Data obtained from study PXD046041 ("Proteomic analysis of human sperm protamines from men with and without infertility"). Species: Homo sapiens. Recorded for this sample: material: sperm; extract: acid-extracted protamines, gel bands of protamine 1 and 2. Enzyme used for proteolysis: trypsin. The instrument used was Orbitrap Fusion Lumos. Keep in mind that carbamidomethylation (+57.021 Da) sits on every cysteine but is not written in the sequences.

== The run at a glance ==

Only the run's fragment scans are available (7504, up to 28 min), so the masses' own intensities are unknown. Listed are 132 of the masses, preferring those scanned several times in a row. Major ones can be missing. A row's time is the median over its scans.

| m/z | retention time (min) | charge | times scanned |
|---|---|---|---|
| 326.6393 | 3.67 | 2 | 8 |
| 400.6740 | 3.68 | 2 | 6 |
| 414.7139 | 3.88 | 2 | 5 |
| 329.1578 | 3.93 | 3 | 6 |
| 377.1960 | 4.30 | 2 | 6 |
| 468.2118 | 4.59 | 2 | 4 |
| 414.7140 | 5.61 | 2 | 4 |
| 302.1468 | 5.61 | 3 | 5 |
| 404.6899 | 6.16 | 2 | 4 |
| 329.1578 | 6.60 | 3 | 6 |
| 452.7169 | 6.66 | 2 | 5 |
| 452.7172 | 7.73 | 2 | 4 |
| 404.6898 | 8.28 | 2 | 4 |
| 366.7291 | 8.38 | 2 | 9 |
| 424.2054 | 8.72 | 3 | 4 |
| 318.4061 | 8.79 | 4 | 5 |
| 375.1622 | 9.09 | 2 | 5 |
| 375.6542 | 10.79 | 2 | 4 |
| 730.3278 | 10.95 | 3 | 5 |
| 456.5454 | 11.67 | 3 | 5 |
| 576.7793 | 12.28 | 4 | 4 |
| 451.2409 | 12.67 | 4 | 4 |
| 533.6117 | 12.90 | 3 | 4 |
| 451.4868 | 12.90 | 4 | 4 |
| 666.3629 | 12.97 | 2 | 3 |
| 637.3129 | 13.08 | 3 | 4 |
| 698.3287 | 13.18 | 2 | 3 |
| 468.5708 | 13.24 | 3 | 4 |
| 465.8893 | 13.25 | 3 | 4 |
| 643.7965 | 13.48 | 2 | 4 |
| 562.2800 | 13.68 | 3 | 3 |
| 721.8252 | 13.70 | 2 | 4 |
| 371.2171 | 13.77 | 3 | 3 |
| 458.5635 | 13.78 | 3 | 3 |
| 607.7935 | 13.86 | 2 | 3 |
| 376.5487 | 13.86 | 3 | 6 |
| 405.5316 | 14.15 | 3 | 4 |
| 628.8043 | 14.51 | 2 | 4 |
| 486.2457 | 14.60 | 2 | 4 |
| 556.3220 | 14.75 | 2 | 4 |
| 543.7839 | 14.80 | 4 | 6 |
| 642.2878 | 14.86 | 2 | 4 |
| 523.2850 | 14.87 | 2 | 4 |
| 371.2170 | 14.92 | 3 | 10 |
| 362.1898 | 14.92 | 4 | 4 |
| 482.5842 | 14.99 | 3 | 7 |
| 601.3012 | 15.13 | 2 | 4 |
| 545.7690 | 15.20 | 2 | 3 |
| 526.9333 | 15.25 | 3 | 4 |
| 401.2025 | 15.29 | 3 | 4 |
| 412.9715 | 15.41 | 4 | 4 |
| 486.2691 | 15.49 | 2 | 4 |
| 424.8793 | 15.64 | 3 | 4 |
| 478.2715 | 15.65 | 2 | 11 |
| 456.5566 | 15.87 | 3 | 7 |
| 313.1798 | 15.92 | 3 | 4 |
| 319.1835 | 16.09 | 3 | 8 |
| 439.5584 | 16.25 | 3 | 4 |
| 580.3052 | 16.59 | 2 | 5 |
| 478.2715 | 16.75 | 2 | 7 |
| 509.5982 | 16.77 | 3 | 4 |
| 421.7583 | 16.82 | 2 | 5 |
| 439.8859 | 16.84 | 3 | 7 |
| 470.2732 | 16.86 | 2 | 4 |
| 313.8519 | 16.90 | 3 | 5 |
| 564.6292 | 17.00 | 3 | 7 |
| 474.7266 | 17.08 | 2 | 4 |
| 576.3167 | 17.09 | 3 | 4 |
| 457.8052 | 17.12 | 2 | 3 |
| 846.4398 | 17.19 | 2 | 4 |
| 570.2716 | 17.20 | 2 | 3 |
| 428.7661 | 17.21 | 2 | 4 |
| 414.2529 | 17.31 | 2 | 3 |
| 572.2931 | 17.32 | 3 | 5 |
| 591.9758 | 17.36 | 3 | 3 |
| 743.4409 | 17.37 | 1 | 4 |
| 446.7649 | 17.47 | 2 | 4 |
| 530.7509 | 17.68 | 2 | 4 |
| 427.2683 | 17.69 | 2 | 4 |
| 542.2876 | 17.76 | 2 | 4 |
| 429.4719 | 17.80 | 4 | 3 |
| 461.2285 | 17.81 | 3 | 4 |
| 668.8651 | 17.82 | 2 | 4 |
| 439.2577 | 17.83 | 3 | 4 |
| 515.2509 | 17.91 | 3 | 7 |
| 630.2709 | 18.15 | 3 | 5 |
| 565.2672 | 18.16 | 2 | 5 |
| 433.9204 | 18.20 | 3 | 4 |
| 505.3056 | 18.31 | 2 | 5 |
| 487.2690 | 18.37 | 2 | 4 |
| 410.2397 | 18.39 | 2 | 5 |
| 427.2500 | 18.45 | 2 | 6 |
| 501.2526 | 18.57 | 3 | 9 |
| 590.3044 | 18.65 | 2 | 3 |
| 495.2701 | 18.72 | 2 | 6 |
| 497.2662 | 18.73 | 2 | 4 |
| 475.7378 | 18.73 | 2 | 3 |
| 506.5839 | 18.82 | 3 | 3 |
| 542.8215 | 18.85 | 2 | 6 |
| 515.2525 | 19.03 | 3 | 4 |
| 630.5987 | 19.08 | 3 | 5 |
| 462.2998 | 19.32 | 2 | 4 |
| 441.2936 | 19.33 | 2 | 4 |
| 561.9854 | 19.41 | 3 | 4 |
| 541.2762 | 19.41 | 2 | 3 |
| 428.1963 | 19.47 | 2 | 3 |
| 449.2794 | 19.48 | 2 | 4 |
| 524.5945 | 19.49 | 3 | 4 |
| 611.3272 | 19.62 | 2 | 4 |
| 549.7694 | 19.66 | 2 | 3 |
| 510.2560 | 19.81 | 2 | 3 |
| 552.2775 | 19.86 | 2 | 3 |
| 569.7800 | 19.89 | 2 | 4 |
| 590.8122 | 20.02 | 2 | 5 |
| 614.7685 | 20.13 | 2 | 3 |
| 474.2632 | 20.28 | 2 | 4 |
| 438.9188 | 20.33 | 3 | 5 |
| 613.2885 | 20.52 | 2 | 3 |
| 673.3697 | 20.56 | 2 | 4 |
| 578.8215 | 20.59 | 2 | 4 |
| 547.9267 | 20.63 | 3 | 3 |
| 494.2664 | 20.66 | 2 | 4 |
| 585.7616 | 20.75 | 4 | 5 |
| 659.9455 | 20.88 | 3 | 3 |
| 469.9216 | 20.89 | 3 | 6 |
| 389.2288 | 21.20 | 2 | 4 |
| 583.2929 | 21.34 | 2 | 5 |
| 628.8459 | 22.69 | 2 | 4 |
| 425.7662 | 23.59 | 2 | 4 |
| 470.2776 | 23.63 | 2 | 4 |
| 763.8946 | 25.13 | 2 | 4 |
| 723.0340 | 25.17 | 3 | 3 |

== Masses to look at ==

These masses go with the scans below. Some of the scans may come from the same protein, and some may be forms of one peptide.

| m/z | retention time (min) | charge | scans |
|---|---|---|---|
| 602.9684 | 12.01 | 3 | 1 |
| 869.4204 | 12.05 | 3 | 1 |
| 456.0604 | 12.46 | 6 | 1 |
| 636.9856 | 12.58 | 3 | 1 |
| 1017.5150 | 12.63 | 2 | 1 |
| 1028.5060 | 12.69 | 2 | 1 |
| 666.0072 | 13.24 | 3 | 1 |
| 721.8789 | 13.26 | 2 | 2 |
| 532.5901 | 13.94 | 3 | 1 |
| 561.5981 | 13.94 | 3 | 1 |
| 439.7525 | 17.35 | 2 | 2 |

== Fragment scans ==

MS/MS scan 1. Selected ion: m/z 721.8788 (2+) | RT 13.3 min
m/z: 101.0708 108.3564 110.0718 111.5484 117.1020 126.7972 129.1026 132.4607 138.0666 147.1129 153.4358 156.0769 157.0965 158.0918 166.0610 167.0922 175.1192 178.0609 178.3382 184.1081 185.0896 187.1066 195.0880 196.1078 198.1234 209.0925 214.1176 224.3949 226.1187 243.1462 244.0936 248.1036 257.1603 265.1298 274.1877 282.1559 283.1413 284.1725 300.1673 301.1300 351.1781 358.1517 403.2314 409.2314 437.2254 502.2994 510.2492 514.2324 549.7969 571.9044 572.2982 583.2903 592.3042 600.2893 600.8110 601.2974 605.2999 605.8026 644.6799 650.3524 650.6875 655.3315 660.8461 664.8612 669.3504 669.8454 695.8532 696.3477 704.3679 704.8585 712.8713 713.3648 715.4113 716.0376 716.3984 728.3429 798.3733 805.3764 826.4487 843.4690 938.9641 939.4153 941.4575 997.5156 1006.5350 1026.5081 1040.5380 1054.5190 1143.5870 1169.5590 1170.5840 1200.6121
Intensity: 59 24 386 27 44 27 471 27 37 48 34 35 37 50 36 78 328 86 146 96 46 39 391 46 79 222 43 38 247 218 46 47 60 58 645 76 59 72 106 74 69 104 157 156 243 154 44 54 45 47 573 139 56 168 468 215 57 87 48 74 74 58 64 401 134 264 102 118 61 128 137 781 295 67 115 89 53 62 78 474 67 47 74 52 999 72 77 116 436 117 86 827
Matches:
  NKGHYQNVVEVR, 0.99
Labelled peaks:
| m/z | ion |
|---|---|
| 1006.5350 | y8 |
| 1200.6121 | y10 |
| 713.3648 | precursor-17^2+ |
| 274.1877 | y2 |
| 572.2982 | y9^2+ |
| 843.4690 | y7 |
| 600.8110 | y10^2+ |
| 1143.5870 | y9 |
| 664.8612 | y11^2+ |
| 195.0880 | int GH |
| 110.0718 | H immonium |
| 175.1192 | y1 |
| 715.4113 | y6 |
| 226.1187 | b2-17 |
| 437.2254 | b4 |
| 243.1462 | b2 |
| 600.2893 | b5 |
| 403.2314 | y3 |
| 409.2314 | a4 |
| 502.2994 | y4 |
| 712.8713 | precursor-18^2+ |
| 1169.5590 | b10 |
| 300.1673 | b3 |
| 358.1517 | int GHY |
| 728.3429 | b6 |
| 167.0922 | int GH-28 |
| 826.4487 | y7-17 |
| 1040.5380 | b9 |
| 282.1559 | b3-18 |
| 941.4575 | b8 |
| 301.1300 | int HY |
| 257.1603 | y2-17 |
| 283.1413 | b3-17 |
| 101.0708 | Q immonium |
| 592.3042 | y10-17^2+ |
| 158.0918 | y1-17 |
| 214.1176 | int NV |

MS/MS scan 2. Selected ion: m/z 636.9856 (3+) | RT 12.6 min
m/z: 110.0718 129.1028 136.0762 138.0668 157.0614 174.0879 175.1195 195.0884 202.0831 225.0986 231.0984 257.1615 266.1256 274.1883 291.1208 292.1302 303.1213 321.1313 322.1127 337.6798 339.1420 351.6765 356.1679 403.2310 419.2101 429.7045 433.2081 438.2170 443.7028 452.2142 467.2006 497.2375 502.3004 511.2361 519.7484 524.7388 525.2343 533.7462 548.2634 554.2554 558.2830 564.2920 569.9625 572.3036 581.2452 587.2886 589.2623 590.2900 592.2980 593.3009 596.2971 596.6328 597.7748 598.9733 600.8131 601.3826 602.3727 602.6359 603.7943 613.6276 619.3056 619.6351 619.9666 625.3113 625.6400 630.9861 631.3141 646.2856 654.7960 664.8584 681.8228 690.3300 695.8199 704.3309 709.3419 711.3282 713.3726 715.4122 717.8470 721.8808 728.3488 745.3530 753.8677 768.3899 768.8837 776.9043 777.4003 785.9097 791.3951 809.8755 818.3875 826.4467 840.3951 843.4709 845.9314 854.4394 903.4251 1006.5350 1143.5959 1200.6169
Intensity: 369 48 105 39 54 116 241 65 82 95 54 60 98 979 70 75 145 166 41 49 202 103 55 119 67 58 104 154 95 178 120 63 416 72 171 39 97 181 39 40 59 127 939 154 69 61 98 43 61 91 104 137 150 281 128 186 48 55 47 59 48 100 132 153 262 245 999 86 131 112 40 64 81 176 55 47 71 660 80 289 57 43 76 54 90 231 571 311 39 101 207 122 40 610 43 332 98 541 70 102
Compared with scan 1, this peptide measures about 466.19 Da heavier. Recurring here: scan 1's y6, y7, y8, y9, y9^2+, y10, y10^2+ and y11^2+. Shifted by that mass: scan 1's b2 to 709.3419 (b6 here), b4 to 903.4251 (b8 here).
Matches:
  NSHQNKGHYQNVVEVR, 0.99
Labelled peaks:
| m/z | ion |
|---|---|
| 631.3141 | precursor-17^3+ |
| 274.1883 | y2 |
| 569.9625 | y14^3+ |
| 715.4122 | y6 |
| 843.4709 | y7 |
| 777.4003 | y13-17^2+ |
| 1006.5350 | y8 |
| 502.3004 | y4 |
| 110.0718 | H immonium |
| 854.4394 | y14^2+ |
| 785.9097 | y13^2+ |
| 721.8808 | y12^2+ |
| 598.9733 | y15^3+ |
| 630.9861 | precursor-18^3+ |
| 175.1195 | y1 |
| 776.9043 | y13-18^2+ |
| 818.3875 | b14^2+ |
| 339.1420 | b3 |
| 533.7462 | b9^2+ |
| 452.2142 | b8^2+ |
| 704.3309 | b12^2+ |
| 321.1313 | b3-18 |
| 572.3036 | y9^2+ |
| 597.7748 | b10^2+ |
| 654.7960 | b11^2+ |
| 600.8131 | y10^2+ |
| 826.4467 | y7-17 |
| 467.2006 | b4 |
| 403.2310 | y3 |
| 174.0879 | a2 |
| 664.8584 | y11^2+ |
| 136.0762 | Y immonium |
| 1200.6169 | y10 |
| 809.8755 | b14-17^2+ |
| 589.2623 | b10-17^2+ |
| 266.1256 | int HQ |
| 903.4251 | b8 |
| 525.2343 | b9-17^2+ |
| 443.7028 | b8-17^2+ |
| 225.0986 | b4-18^2+ |
| 646.2856 | b11-17^2+ |
| 202.0831 | b2 |
| 695.8199 | b12-17^2+ |
| 753.8677 | b13^2+ |
| 292.1302 | int YQ |
| 713.3726 | y12-17^2+ |
| 1143.5959 | y9 |
| 581.2452 | b5 |
| 195.0884 | int GH |
| 592.2980 | y10-17^2+ |
| 257.1615 | y2-17 |
| 709.3419 | b6 |
| 845.9314 | y14-17^2+ |
| 745.3530 | b13-17^2+ |
| 322.1127 | b3-17 |
| 524.7388 | b9-18^2+ |

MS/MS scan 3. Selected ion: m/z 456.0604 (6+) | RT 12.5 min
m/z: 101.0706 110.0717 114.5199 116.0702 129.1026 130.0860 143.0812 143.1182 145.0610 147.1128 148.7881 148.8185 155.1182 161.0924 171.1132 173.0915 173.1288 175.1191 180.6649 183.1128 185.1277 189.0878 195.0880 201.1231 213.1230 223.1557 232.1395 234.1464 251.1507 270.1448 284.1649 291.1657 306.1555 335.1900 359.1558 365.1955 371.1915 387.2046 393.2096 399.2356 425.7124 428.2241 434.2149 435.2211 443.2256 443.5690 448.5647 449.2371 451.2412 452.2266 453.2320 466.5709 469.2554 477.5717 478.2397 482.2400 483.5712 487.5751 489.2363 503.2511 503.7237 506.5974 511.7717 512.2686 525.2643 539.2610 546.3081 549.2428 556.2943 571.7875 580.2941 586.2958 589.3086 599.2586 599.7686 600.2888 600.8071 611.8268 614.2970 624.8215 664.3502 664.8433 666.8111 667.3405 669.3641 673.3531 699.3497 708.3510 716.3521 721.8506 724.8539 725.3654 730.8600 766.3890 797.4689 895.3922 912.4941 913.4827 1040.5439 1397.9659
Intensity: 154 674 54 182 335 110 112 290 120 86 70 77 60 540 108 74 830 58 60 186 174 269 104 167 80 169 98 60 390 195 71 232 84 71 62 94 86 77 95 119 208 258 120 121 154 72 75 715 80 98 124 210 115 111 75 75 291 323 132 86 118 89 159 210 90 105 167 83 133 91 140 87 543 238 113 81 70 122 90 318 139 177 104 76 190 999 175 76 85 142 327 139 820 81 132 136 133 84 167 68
Matches:
  EEHSSKVQTSLCPAHQDKLQHGSK, 0.99
Labelled peaks:
| m/z | ion |
|---|---|
| 673.3531 | y12^2+ |
| 449.2371 | y12^3+ |
| 110.0717 | H immonium |
| 589.3086 | y10^2+ |
| 129.1026 | y1-18 |
| 624.8215 | y11^2+ |
| 428.2241 | y4 |
| 291.1657 | y3 |
| 512.2686 | y9-17^2+ |
| 669.3641 | y6 |
| 664.8433 | y12-17^2+ |
| 1040.5439 | y9 |
| 511.7717 | y9-18^2+ |
| 101.0706 | Q immonium |
| 580.2941 | y10-18^2+ |
| 664.3502 | y12-18^2+ |
| 556.2943 | y5 |
| 912.4941 | y8 |
| 797.4689 | y7 |
| 434.2149 | int PAHQ |
| 399.2356 | y7^2+ |
| 130.0860 | y1-17 |
| 539.2610 | y5-17 |
| 393.2096 | y10^3+ |
| 147.1128 | y1 |
| 306.1555 | int PAH |
| 549.2428 | int PAHQD |
| 335.1900 | y6^2+ |
| 234.1464 | y2 |

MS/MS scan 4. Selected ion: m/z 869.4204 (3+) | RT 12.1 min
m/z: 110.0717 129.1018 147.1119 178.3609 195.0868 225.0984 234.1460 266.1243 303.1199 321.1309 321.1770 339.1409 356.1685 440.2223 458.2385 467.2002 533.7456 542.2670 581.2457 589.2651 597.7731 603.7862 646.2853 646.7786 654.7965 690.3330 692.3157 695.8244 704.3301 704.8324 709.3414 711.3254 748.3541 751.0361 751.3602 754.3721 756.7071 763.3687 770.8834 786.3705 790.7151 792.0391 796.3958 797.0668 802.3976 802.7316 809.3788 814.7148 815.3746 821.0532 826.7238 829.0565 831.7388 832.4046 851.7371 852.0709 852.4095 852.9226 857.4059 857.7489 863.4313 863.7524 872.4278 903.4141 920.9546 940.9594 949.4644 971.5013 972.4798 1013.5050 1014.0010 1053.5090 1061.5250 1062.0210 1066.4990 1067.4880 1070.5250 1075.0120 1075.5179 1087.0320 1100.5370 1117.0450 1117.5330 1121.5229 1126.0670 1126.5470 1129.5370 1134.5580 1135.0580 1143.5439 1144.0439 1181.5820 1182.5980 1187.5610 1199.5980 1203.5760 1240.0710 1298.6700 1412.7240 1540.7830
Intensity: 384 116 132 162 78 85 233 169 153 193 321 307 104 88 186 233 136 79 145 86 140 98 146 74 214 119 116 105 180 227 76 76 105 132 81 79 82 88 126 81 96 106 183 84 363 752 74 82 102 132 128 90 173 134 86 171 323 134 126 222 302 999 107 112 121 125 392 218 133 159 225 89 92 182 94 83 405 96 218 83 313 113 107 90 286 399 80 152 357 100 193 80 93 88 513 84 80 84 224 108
Against scan 2, this peptide measures about 697.30 Da heavier. Recurring here: scan 2's b4, b5, b6, b8, b9^2+, b10^2+, b11^2+ and b12^2+. Shifted by that mass: that scan's y1 to 872.4278 (y7 here), y2 to 971.5013 (y8 here), y3 to 1100.5370 (y9 here), y4 to 1199.5980 (y10 here), y6 to 1412.7240 (y12 here).
Matches:
  NSHQNKGHYQNVVEVREEHSSK, 0.99
Labelled peaks:
| m/z | ion |
|---|---|
| 863.7524 | precursor-17^3+ |
| 802.7316 | y20^3+ 13C |
| 1199.5980 | y10 |
| 1070.5250 | y18^2+ |
| 949.4644 | y16^2+ |
| 110.0717 | H immonium |
| 802.3976 | y20^3+ |
| 1135.0580 | y19^2+ 13C |
| 852.4095 | y14^2+ |
| 321.1770 | y3 |
| 1100.5370 | y9 |
| 339.1409 | b3 |
| 863.4313 | precursor-18^3+ |
| 1126.0670 | y19-17^2+ |
| 234.1460 | y2 |
| 467.2002 | b4 |
| 704.8324 | b12^2+ 13C |
| 1014.0010 | y17^2+ 13C |
| 1412.7240 | y12 |
| 971.5013 | y8 |
| 1075.5179 | b18^2+ 13C |
| 654.7965 | b11^2+ |
| 321.1309 | b3-18 |
| 1144.0439 | b19^2+ 13C |
| 458.2385 | y4 |
| 1062.0210 | y18-17^2+ |
| 704.3301 | b12^2+ |
| 266.1243 | int HQ |
| 1013.5050 | y17^2+ |
| 1134.5580 | y19^2+ |
| 646.2853 | b11-17^2+ |
| 581.2457 | b5 |
| 597.7731 | b10^2+ |
| 533.7456 | b9^2+ |
| 147.1119 | y1 |
| 770.8834 | y13^2+ |
| 940.9594 | y16-17^2+ |
| 920.9546 | y15^2+ |
| 692.3157 | b6-17 |
| 129.1018 | y1-18 |
| 903.4141 | b8 |
| 1540.7830 | y13 |
| 872.4278 | y7 |
| 748.3541 | b7-18 |
| 695.8244 | b12-17^2+ |
| 1143.5439 | b19^2+ |
| 1075.0120 | b18^2+ |
| 1066.4990 | b9 |
| 1182.5980 | y10-17 |
| 1061.5250 | y18-18^2+ |
| 440.2223 | y4-18 |
| 589.2651 | b10-17^2+ |
| 225.0984 | b4-18^2+ |
| 1298.6700 | y11 |
| 756.7071 | y19^3+ |
| 1181.5820 | y10-18 |
| 542.2670 | y9-17^2+ |
| 195.0868 | int GH |
| 709.3414 | b6 |
| 809.3788 | b14-18^2+ |

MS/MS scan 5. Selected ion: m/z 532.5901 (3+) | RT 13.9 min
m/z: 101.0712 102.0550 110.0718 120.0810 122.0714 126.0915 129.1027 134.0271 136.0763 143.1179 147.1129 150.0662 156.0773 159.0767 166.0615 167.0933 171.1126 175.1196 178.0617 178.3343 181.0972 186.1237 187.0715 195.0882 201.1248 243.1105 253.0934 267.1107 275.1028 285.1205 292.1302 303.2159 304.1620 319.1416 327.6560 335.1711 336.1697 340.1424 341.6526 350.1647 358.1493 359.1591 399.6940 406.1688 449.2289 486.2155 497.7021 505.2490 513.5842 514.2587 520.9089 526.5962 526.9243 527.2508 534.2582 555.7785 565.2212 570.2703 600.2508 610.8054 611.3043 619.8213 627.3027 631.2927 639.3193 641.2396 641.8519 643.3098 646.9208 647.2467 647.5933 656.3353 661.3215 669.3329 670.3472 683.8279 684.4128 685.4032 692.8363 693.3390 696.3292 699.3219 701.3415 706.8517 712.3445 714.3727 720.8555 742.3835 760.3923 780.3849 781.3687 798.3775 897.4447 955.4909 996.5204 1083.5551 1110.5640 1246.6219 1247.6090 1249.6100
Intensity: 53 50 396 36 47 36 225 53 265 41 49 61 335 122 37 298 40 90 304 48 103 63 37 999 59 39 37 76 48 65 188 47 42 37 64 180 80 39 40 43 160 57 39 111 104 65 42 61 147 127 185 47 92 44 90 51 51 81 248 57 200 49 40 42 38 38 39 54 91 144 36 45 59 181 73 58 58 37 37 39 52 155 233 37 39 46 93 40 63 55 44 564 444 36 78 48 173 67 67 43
Matches:
  GHYQNVVEVREEH, 0.99
Labelled peaks:
| m/z | ion |
|---|---|
| 195.0882 | b2 |
| 798.3775 | b7 |
| 897.4447 | y7 |
| 110.0718 | H immonium |
| 156.0773 | y1 |
| 167.0933 | a2 |
| 136.0763 | Y immonium |
| 600.2508 | b5 |
| 701.3415 | y11^2+ |
| 611.3043 | y10-17^2+ |
| 292.1302 | int YQ |
| 669.3329 | y5 |
| 335.1711 | y5^2+ |
| 1110.5640 | y9 |
| 358.1493 | b3 |
| 699.3219 | b6 |
| 513.5842 | y12^3+ |
| 449.2289 | y7^2+ |
| 720.8555 | b12^2+ |
| 526.9243 | precursor-17^3+ |
| 570.2703 | y4 |
| 996.5204 | y8 |
| 267.1107 | y2-18 |
| 486.2155 | b4 |
| 285.1205 | y2 |
| 505.2490 | b9-17^2+ |
| 610.8054 | y10-18^2+ |
| 780.3849 | b7-18 |
| 101.0712 | Q immonium |
| 555.7785 | y9^2+ |
| 102.0550 | E immonium |
| 619.8213 | y10^2+ |
| 526.5962 | precursor-18^3+ |
| 656.3353 | b11^2+ |
| 781.3687 | b7-17 |
| 350.1647 | b6^2+ |
| 341.6526 | b6-17^2+ |
| 243.1105 | int QN |
| 340.1424 | b3-18 |
| 399.6940 | b7^2+ |
| 693.3390 | y11-17^2+ 13C |
| 712.3445 | b12-17^2+ |
| 692.8363 | y11-17^2+ |

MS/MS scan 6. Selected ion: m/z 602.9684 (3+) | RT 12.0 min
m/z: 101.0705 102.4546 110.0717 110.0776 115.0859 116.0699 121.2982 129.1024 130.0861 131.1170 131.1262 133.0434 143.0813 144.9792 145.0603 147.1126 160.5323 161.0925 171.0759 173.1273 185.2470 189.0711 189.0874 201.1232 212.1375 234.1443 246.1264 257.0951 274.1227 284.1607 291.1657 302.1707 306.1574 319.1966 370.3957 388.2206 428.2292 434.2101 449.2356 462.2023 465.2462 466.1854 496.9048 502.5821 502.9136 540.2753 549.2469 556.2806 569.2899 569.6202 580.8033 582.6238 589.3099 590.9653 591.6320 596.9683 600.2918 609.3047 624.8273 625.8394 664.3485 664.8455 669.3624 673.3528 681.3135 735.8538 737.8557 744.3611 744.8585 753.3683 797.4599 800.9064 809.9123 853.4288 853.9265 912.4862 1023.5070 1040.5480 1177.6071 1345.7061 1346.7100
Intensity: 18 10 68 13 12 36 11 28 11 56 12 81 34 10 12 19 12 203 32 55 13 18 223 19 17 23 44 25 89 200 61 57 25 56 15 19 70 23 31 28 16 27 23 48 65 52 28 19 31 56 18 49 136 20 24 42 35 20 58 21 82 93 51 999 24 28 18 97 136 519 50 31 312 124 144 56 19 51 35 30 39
Compared with scan 3, this peptide measures about 924.44 Da lighter. The peaks in common include that scan's y5, y6, y7, y8, y9, y10^2+, y11^2+ and y12^2+.
Matches:
  TSLCPAHQDKLQHGSK, 0.99
Labelled peaks:
| m/z | ion |
|---|---|
| 673.3528 | y12^2+ |
| 753.3683 | y13^2+ |
| 809.9123 | y14^2+ |
| 189.0874 | b2 |
| 161.0925 | a2 |
| 284.1607 | b3-18 |
| 853.9265 | y15^2+ 13C |
| 589.3099 | y10^2+ |
| 744.8585 | y13-17^2+ |
| 853.4288 | y15^2+ |
| 744.3611 | y13-18^2+ |
| 664.8455 | y12-17^2+ |
| 274.1227 | int LC |
| 664.3485 | y12-18^2+ |
| 133.0434 | C(cam) immonium |
| 428.2292 | y4 |
| 110.0717 | H immonium |
| 502.9136 | y13^3+ 13C |
| 291.1657 | y3 |
| 624.8273 | y11^2+ |
| 302.1707 | b3 |
| 912.4862 | y8 |
| 569.6202 | y15^3+ 13C |
| 173.1273 | int SL-28 |
| 540.2753 | y14^3+ |
| 1040.5480 | y9 |
| 669.3624 | y6 |
| 797.4599 | y7 |
| 502.5821 | y13^3+ |
| 246.1264 | int LC-28 |
| 596.9683 | precursor-18^3+ |
| 1346.7100 | y12 13C |
| 1177.6071 | y10 |
| 171.0759 | b2-18 |
| 800.9064 | y14-18^2+ |
| 569.2899 | y15^3+ |
| 1345.7061 | y12 |
| 129.1024 | y1-18 |
| 462.2023 | b4 |
| 466.1854 | int CPAH |
| 306.1574 | int PAH |
| 234.1443 | y2 |
| 434.2101 | a4 |
| 147.1126 | y1 |
| 1023.5070 | y9-17 |
| 556.2806 | y5 |
| 201.1232 | int SL |
| 580.8033 | y10-17^2+ |
| 101.0705 | Q immonium |
| 145.0603 | int GS |
| 130.0861 | y1-17 |

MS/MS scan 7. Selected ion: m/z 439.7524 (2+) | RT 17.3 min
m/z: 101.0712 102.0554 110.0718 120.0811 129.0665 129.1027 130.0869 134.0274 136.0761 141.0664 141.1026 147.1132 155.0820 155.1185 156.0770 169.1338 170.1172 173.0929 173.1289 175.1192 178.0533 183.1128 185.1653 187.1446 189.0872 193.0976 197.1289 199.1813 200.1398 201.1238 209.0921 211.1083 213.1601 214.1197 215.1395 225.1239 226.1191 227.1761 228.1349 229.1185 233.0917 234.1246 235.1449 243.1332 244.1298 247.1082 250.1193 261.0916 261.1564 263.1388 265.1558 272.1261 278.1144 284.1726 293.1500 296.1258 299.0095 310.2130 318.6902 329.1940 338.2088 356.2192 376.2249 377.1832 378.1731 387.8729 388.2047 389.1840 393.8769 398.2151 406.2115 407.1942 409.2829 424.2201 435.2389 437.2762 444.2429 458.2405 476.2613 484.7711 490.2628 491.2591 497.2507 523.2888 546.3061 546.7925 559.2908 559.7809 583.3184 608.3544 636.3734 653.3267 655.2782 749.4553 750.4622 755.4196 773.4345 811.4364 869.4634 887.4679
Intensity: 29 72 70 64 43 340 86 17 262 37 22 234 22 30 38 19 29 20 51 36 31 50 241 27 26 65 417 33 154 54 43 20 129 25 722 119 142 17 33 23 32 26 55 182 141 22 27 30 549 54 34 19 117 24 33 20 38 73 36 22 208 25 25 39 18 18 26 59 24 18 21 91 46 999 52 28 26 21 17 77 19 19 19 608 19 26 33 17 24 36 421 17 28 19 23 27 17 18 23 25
Matches:
  ELLVYNK, 0.99
Labelled peaks:
| m/z | ion |
|---|---|
| 424.2201 | y3 |
| 215.1395 | a2 |
| 523.2888 | y4 |
| 261.1564 | y2 |
| 636.3734 | y5 |
| 129.1027 | y1-18 |
| 136.0761 | Y immonium |
| 185.1653 | int LV-28 |
| 147.1132 | y1 |
| 338.2088 | b3-18 |
| 243.1332 | b2 |
| 244.1298 | y2-17 |
| 213.1601 | int LV |
| 225.1239 | b2-18 |
| 278.1144 | int YN |
| 407.1942 | y3-17 |
| 130.0869 | y1-17 |
| 102.0554 | a1 |
| 235.1449 | int VY-28 |
| 263.1388 | int VY |
| 377.1832 | int VYN |
| 318.6902 | y5^2+ |
| 199.1813 | int LL-28 |
| 437.2762 | b4-18 |
| 250.1193 | int YN-28 |
| 376.2249 | int LVY |
| 356.2192 | b3 |
| 406.2115 | y3-18 |
| 749.4553 | y6 |
| 227.1761 | int LL |

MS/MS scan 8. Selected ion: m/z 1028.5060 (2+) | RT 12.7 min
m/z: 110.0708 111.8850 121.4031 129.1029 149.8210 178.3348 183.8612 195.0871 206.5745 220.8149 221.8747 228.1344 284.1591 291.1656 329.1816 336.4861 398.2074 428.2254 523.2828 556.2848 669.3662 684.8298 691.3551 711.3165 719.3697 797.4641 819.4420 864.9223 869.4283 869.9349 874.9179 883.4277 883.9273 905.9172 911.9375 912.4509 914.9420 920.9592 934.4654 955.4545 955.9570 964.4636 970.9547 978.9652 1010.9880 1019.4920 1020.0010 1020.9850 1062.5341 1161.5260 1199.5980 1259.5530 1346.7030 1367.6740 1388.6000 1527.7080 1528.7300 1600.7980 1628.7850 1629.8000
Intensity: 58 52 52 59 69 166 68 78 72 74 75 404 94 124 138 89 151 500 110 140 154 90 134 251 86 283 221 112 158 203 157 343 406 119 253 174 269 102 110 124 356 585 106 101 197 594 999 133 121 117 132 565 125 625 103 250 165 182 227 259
Relative to scan 6, this peptide measures about 249.11 Da heavier. Recurring here: scan 6's y3, y4, y5, y6 and y7.
Matches:
  VQTSLCPAHQDKLQHGSK and a sodium ion in place of a proton (+21.982 Da), position not fixed by the fragments, 0.90
Labelled peaks:
| m/z | ion |
|---|---|
| 1020.0010 | precursor-17^2+ |
| 1367.6740 | y12 |
| 1019.4920 | precursor-18^2+ |
| 1259.5530 | b11 |
| 428.2254 | y4 |
| 883.9273 | b15^2+ 13C |
| 228.1344 | b2 |
| 883.4277 | b15^2+ |
| 797.4641 | y7 |
| 914.9420 | y16^2+ |
| 1629.8000 | b14 13C |
| 911.9375 | b16^2+ |
| 1527.7080 | y13 |
| 1628.7850 | b14 |
| 1600.7980 | a14 |
| 874.9179 | b15-17^2+ |
| 669.3662 | y6 |
| 398.2074 | b4-18 |
| 556.2848 | y5 |
| 329.1816 | b3 |
| 1199.5980 | y10 |
| 955.4545 | b17^2+ |
| 291.1656 | y3 |
| 1062.5341 | y9 |
| 934.4654 | y8 |
| 978.9652 | y17^2+ |
| 195.0871 | int HG |
| 129.1029 | y1-18 |
| 110.0708 | H immonium |

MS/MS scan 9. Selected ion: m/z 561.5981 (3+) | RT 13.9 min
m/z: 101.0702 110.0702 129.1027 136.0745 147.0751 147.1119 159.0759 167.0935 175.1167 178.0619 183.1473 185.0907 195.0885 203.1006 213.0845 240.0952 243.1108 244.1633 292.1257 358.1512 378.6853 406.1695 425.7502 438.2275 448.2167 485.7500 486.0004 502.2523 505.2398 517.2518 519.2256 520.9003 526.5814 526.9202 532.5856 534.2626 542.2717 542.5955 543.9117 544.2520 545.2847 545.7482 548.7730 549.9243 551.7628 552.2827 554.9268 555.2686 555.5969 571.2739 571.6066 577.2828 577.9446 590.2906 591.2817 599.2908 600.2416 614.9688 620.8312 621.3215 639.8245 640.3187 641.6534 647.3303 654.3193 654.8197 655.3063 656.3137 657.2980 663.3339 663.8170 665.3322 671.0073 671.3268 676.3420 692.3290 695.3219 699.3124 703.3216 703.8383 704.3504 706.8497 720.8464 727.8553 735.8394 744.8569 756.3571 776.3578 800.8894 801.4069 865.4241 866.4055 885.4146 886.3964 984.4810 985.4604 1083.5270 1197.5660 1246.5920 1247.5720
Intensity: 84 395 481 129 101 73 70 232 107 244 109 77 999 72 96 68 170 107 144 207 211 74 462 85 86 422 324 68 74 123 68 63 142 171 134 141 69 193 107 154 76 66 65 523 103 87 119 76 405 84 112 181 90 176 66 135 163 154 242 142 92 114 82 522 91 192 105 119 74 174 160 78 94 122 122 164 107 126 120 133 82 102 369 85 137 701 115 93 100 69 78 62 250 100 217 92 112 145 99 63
Against scan 5, the neutral mass is about 87.02 Da heavier. Shared peaks include scan 5's b2, b3, b5, b6 and b12^2+. Shifted by that mass, divided by the ion's charge: that scan's y4 to 657.2980 (y5 here), y5 to 756.3571 (y6 here), y5^2+ to 378.6853 (y6^2+ here), y7 to 984.4810 (y8 here), y8 to 1083.5270 (y9 here).
Matches:
  GHYQNVVEVREEHS, 0.99
Labelled peaks:
| m/z | ion |
|---|---|
| 195.0885 | b2 |
| 744.8569 | y12^2+ |
| 647.3303 | b11-18^2+ |
| 555.5969 | precursor-18^3+ |
| 110.0702 | H immonium |
| 720.8464 | b12^2+ |
| 885.4146 | y7 |
| 167.0935 | a2 |
| 984.4810 | y8 |
| 378.6853 | y6^2+ |
| 358.1512 | b3 |
| 542.5955 | y13^3+ |
| 654.8197 | y11-17^2+ |
| 590.2906 | y10-18^2+ |
| 663.3339 | y11^2+ |
| 243.1108 | y2 |
| 600.2416 | b5 |
| 1197.5660 | y10 |
| 735.8394 | y12-18^2+ |
| 599.2908 | y10^2+ |
| 136.0745 | Y immonium |
| 699.3124 | b6 |
| 671.3268 | a6 |
| 656.3137 | b11^2+ |
| 756.3571 | y6 |
| 1083.5270 | y9 |
| 654.3193 | y11-18^2+ |
| 101.0702 | Q immonium |
| 657.2980 | y5 |
| 406.1695 | int YQN |
| 505.2398 | b9-17^2+ |
| 542.2717 | y9^2+ |

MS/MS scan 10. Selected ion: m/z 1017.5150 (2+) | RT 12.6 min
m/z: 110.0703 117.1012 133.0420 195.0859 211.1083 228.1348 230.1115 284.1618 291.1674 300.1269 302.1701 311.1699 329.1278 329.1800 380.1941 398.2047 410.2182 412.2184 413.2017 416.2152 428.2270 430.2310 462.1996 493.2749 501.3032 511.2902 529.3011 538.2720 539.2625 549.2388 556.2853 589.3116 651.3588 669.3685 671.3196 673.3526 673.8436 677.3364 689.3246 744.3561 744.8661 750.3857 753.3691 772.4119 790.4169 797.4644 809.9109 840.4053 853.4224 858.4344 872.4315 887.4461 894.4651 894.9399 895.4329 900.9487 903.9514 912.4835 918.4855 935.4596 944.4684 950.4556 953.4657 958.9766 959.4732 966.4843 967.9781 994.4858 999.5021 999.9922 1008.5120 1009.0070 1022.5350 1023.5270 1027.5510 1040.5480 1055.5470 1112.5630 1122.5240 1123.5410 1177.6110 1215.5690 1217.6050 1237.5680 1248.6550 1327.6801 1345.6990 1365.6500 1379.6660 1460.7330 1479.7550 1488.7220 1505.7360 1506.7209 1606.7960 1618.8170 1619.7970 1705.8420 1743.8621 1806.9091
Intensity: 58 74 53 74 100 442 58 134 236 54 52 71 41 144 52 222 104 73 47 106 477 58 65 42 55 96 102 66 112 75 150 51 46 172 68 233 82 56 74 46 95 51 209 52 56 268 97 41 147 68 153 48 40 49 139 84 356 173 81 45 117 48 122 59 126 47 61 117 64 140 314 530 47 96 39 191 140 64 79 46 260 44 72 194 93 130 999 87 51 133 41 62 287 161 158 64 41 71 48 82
Compared with scan 8, this peptide measures about 21.98 Da lighter. Shared peaks include that scan's b2, b3, y3, y4, y5, y6 and y7. Shifted by that mass, divided by the ion's charge: scan 8's b11 to 1237.5680, b14 to 1606.7960, b15^2+ to 872.4315, b16^2+ to 900.9487, b17^2+ to 944.4684.
Matches:
  VQTSLCPAHQDKLQHGSK, 0.99
Labelled peaks:
| m/z | ion |
|---|---|
| 1345.6990 | y12 |
| 1009.0070 | precursor-17^2+ |
| 428.2270 | y4 |
| 228.1348 | b2 |
| 903.9514 | y16^2+ |
| 1008.5120 | precursor-18^2+ |
| 1505.7360 | y13 |
| 797.4644 | y7 |
| 1177.6110 | y10 |
| 291.1674 | y3 |
| 673.3526 | y12^2+ |
| 398.2047 | b4-18 |
| 753.3691 | y13^2+ |
| 1237.5680 | b11 |
| 1040.5480 | y9 |
| 912.4835 | y8 |
| 669.3685 | y6 |
| 1606.7960 | b14 |
| 872.4315 | b15^2+ |
| 556.2853 | y5 |
| 853.4224 | y15^2+ |
| 329.1800 | b3 |
| 895.4329 | y16-17^2+ |
| 284.1618 | int TSL-18 |
| 1460.7330 | b13-18 |
| 1327.6801 | y12-18 |
| 959.4732 | y17-17^2+ |
| 994.4858 | b9 |
| 944.4684 | b17^2+ |
| 539.2625 | y5-17 |
| 416.2152 | b4 |
| 410.2182 | y4-18 |
| 529.3011 | b5 |
| 211.1083 | b2-17 |
| 809.9109 | y14^2+ |
| 511.2902 | b5-18 |
| 1023.5270 | y9-17 |
| 744.8661 | y13-17^2+ |
| 1248.6550 | y11 |
| 1365.6500 | b12 |
| 900.9487 | b16^2+ |
| 1806.9091 | y16 |
| 1122.5240 | b10 |
| 549.2388 | int PAHQD |
| 689.3246 | b6 |
| 195.0859 | int HG |
| 311.1699 | b3-18 |
| 1705.8420 | y15 |
| 671.3196 | b6-18 |
| 538.2720 | y5-18 |
| 462.1996 | int TSLC |
| 1618.8170 | y14 |
| 1488.7220 | y13-17 |
| 967.9781 | y17^2+ |
| 958.9766 | y17-18^2+ |
| 110.0703 | H immonium |
| 430.2310 | int QTSL |
| 677.3364 | int PAHQDK |
| 501.3032 | a5 |
| 133.0420 | C(cam) immonium |
| 302.1701 | int TSL |
| 589.3116 | y10^2+ |
| 894.9399 | y16-18^2+ |
| 1743.8621 | b15 |
| 1022.5350 | y9-18 |
| 966.4843 | a9 |
| 651.3588 | y6-18 |
| 744.3561 | y13-18^2+ |
| 935.4596 | b17-18^2+ |
| 840.4053 | b8-17 |
| 329.1278 | int CPA |
| 894.4651 | y8-18 |

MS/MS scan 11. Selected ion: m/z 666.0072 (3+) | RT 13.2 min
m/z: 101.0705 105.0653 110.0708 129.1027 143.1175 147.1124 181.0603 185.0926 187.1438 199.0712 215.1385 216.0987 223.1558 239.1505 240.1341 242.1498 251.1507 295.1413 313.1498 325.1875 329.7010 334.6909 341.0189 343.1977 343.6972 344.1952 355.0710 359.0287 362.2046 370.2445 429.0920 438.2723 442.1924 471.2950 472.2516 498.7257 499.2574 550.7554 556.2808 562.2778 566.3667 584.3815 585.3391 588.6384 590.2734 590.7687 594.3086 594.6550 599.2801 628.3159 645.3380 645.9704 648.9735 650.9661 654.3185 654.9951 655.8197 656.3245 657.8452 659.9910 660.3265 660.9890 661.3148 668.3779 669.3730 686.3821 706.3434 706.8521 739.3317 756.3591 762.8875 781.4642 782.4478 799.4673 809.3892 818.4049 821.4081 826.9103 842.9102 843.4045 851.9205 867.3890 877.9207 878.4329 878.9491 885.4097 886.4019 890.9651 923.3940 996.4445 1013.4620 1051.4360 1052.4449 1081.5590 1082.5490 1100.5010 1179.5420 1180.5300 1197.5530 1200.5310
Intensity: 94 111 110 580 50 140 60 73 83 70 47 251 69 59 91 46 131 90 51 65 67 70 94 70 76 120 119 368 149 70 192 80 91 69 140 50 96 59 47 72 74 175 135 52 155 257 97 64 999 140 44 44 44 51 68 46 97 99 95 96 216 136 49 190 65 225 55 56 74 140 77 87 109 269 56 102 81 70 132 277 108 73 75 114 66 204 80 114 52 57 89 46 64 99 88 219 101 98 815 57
Matches:
  SQKQITIPSQEQEHSQK, 0.99
Labelled peaks:
| m/z | ion |
|---|---|
| 599.2801 | y10^2+ |
| 1197.5530 | y10 |
| 129.1027 | y1-18 |
| 799.4673 | b7 |
| 590.7687 | y10-17^2+ |
| 216.0987 | b2 |
| 686.3821 | b6 |
| 1100.5010 | y9 |
| 660.3265 | precursor-17^3+ |
| 885.4097 | y7 |
| 668.3779 | b6-18 |
| 590.2734 | y10-18^2+ |
| 362.2046 | y3 |
| 756.3591 | y6 |
| 472.2516 | b4 |
| 628.3159 | y5 |
| 147.1124 | y1 |
| 585.3391 | b5 |
| 344.1952 | b3 |
| 890.9651 | y15^2+ |
| 110.0708 | H immonium |
| 782.4478 | b7-17 |
| 818.4049 | y14-17^2+ |
| 1179.5420 | y10-18 |
| 656.3245 | y11^2+ 13C |
| 1180.5300 | y10-17 |
| 594.3086 | y15^3+ |
| 655.8197 | y11^2+ |
| 499.2574 | y4 |
| 101.0705 | Q immonium |
| 442.1924 | int PSQE |
| 295.1413 | int PSQ-18 |
| 1013.4620 | y8 |
| 781.4642 | b7-18 |
| 187.1438 | int IT-28 |
| 762.8875 | y13^2+ |
| 343.6972 | b6^2+ |
| 739.3317 | y6-17 |
| 867.3890 | y7-18 |
| 185.0926 | int PS |
| 199.0712 | b2-17 |
| 334.6909 | b6-18^2+ |
| 826.9103 | y14^2+ |
| 370.2445 | int KQI |
| 343.1977 | int QIT |
| 471.2950 | int KQIT |
| 325.1875 | int QIT-18 |
| 550.7554 | y9^2+ |
| 996.4445 | y8-17 |
| 809.3892 | b14-17^2+ |
| 706.3434 | y12^2+ |
| 313.1498 | int PSQ |
| 498.7257 | y8-17^2+ |
| 215.1385 | int IT |
| 242.1498 | int QI |

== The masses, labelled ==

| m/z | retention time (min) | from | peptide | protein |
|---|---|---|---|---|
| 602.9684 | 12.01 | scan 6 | TSLCPAHQDKLQHGSK | SEMG1 |
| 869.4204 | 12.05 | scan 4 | NSHQNKGHYQNVVEVREEHSSK | SEMG1 |
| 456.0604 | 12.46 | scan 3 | EEHSSKVQTSLCPAHQDKLQHGSK | SEMG1 |
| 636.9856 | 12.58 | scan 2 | NSHQNKGHYQNVVEVR | SEMG1 |
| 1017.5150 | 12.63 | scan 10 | VQTSLCPAHQDKLQHGSK | SEMG1 |
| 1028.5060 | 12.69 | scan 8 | VQTSLCPAHQDKLQHGSK plus a sodium ion in place of a proton (+21.982 Da), site not determined | SEMG1 |
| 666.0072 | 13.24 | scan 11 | SQKQITIPSQEQEHSQK | SEMG1 |
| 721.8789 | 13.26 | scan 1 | NKGHYQNVVEVR | SEMG1 |
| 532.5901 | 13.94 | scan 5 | GHYQNVVEVREEH | SEMG1 |
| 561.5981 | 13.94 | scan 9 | GHYQNVVEVREEHS | SEMG1 |
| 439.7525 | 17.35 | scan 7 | ELLVYNK | SEMG1 (or a close relative) |

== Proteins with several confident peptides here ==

- Scans 1, 2, 3, 4, 5, 6, 7, 8, 9, 10 and 11: 10 peptides of Semenogelin-1 (SEMG1, P04279). These scans cover residues 212-251, 259-265 and 326-342 of its 462 residues. 1 of the peptides could also come from a close relative.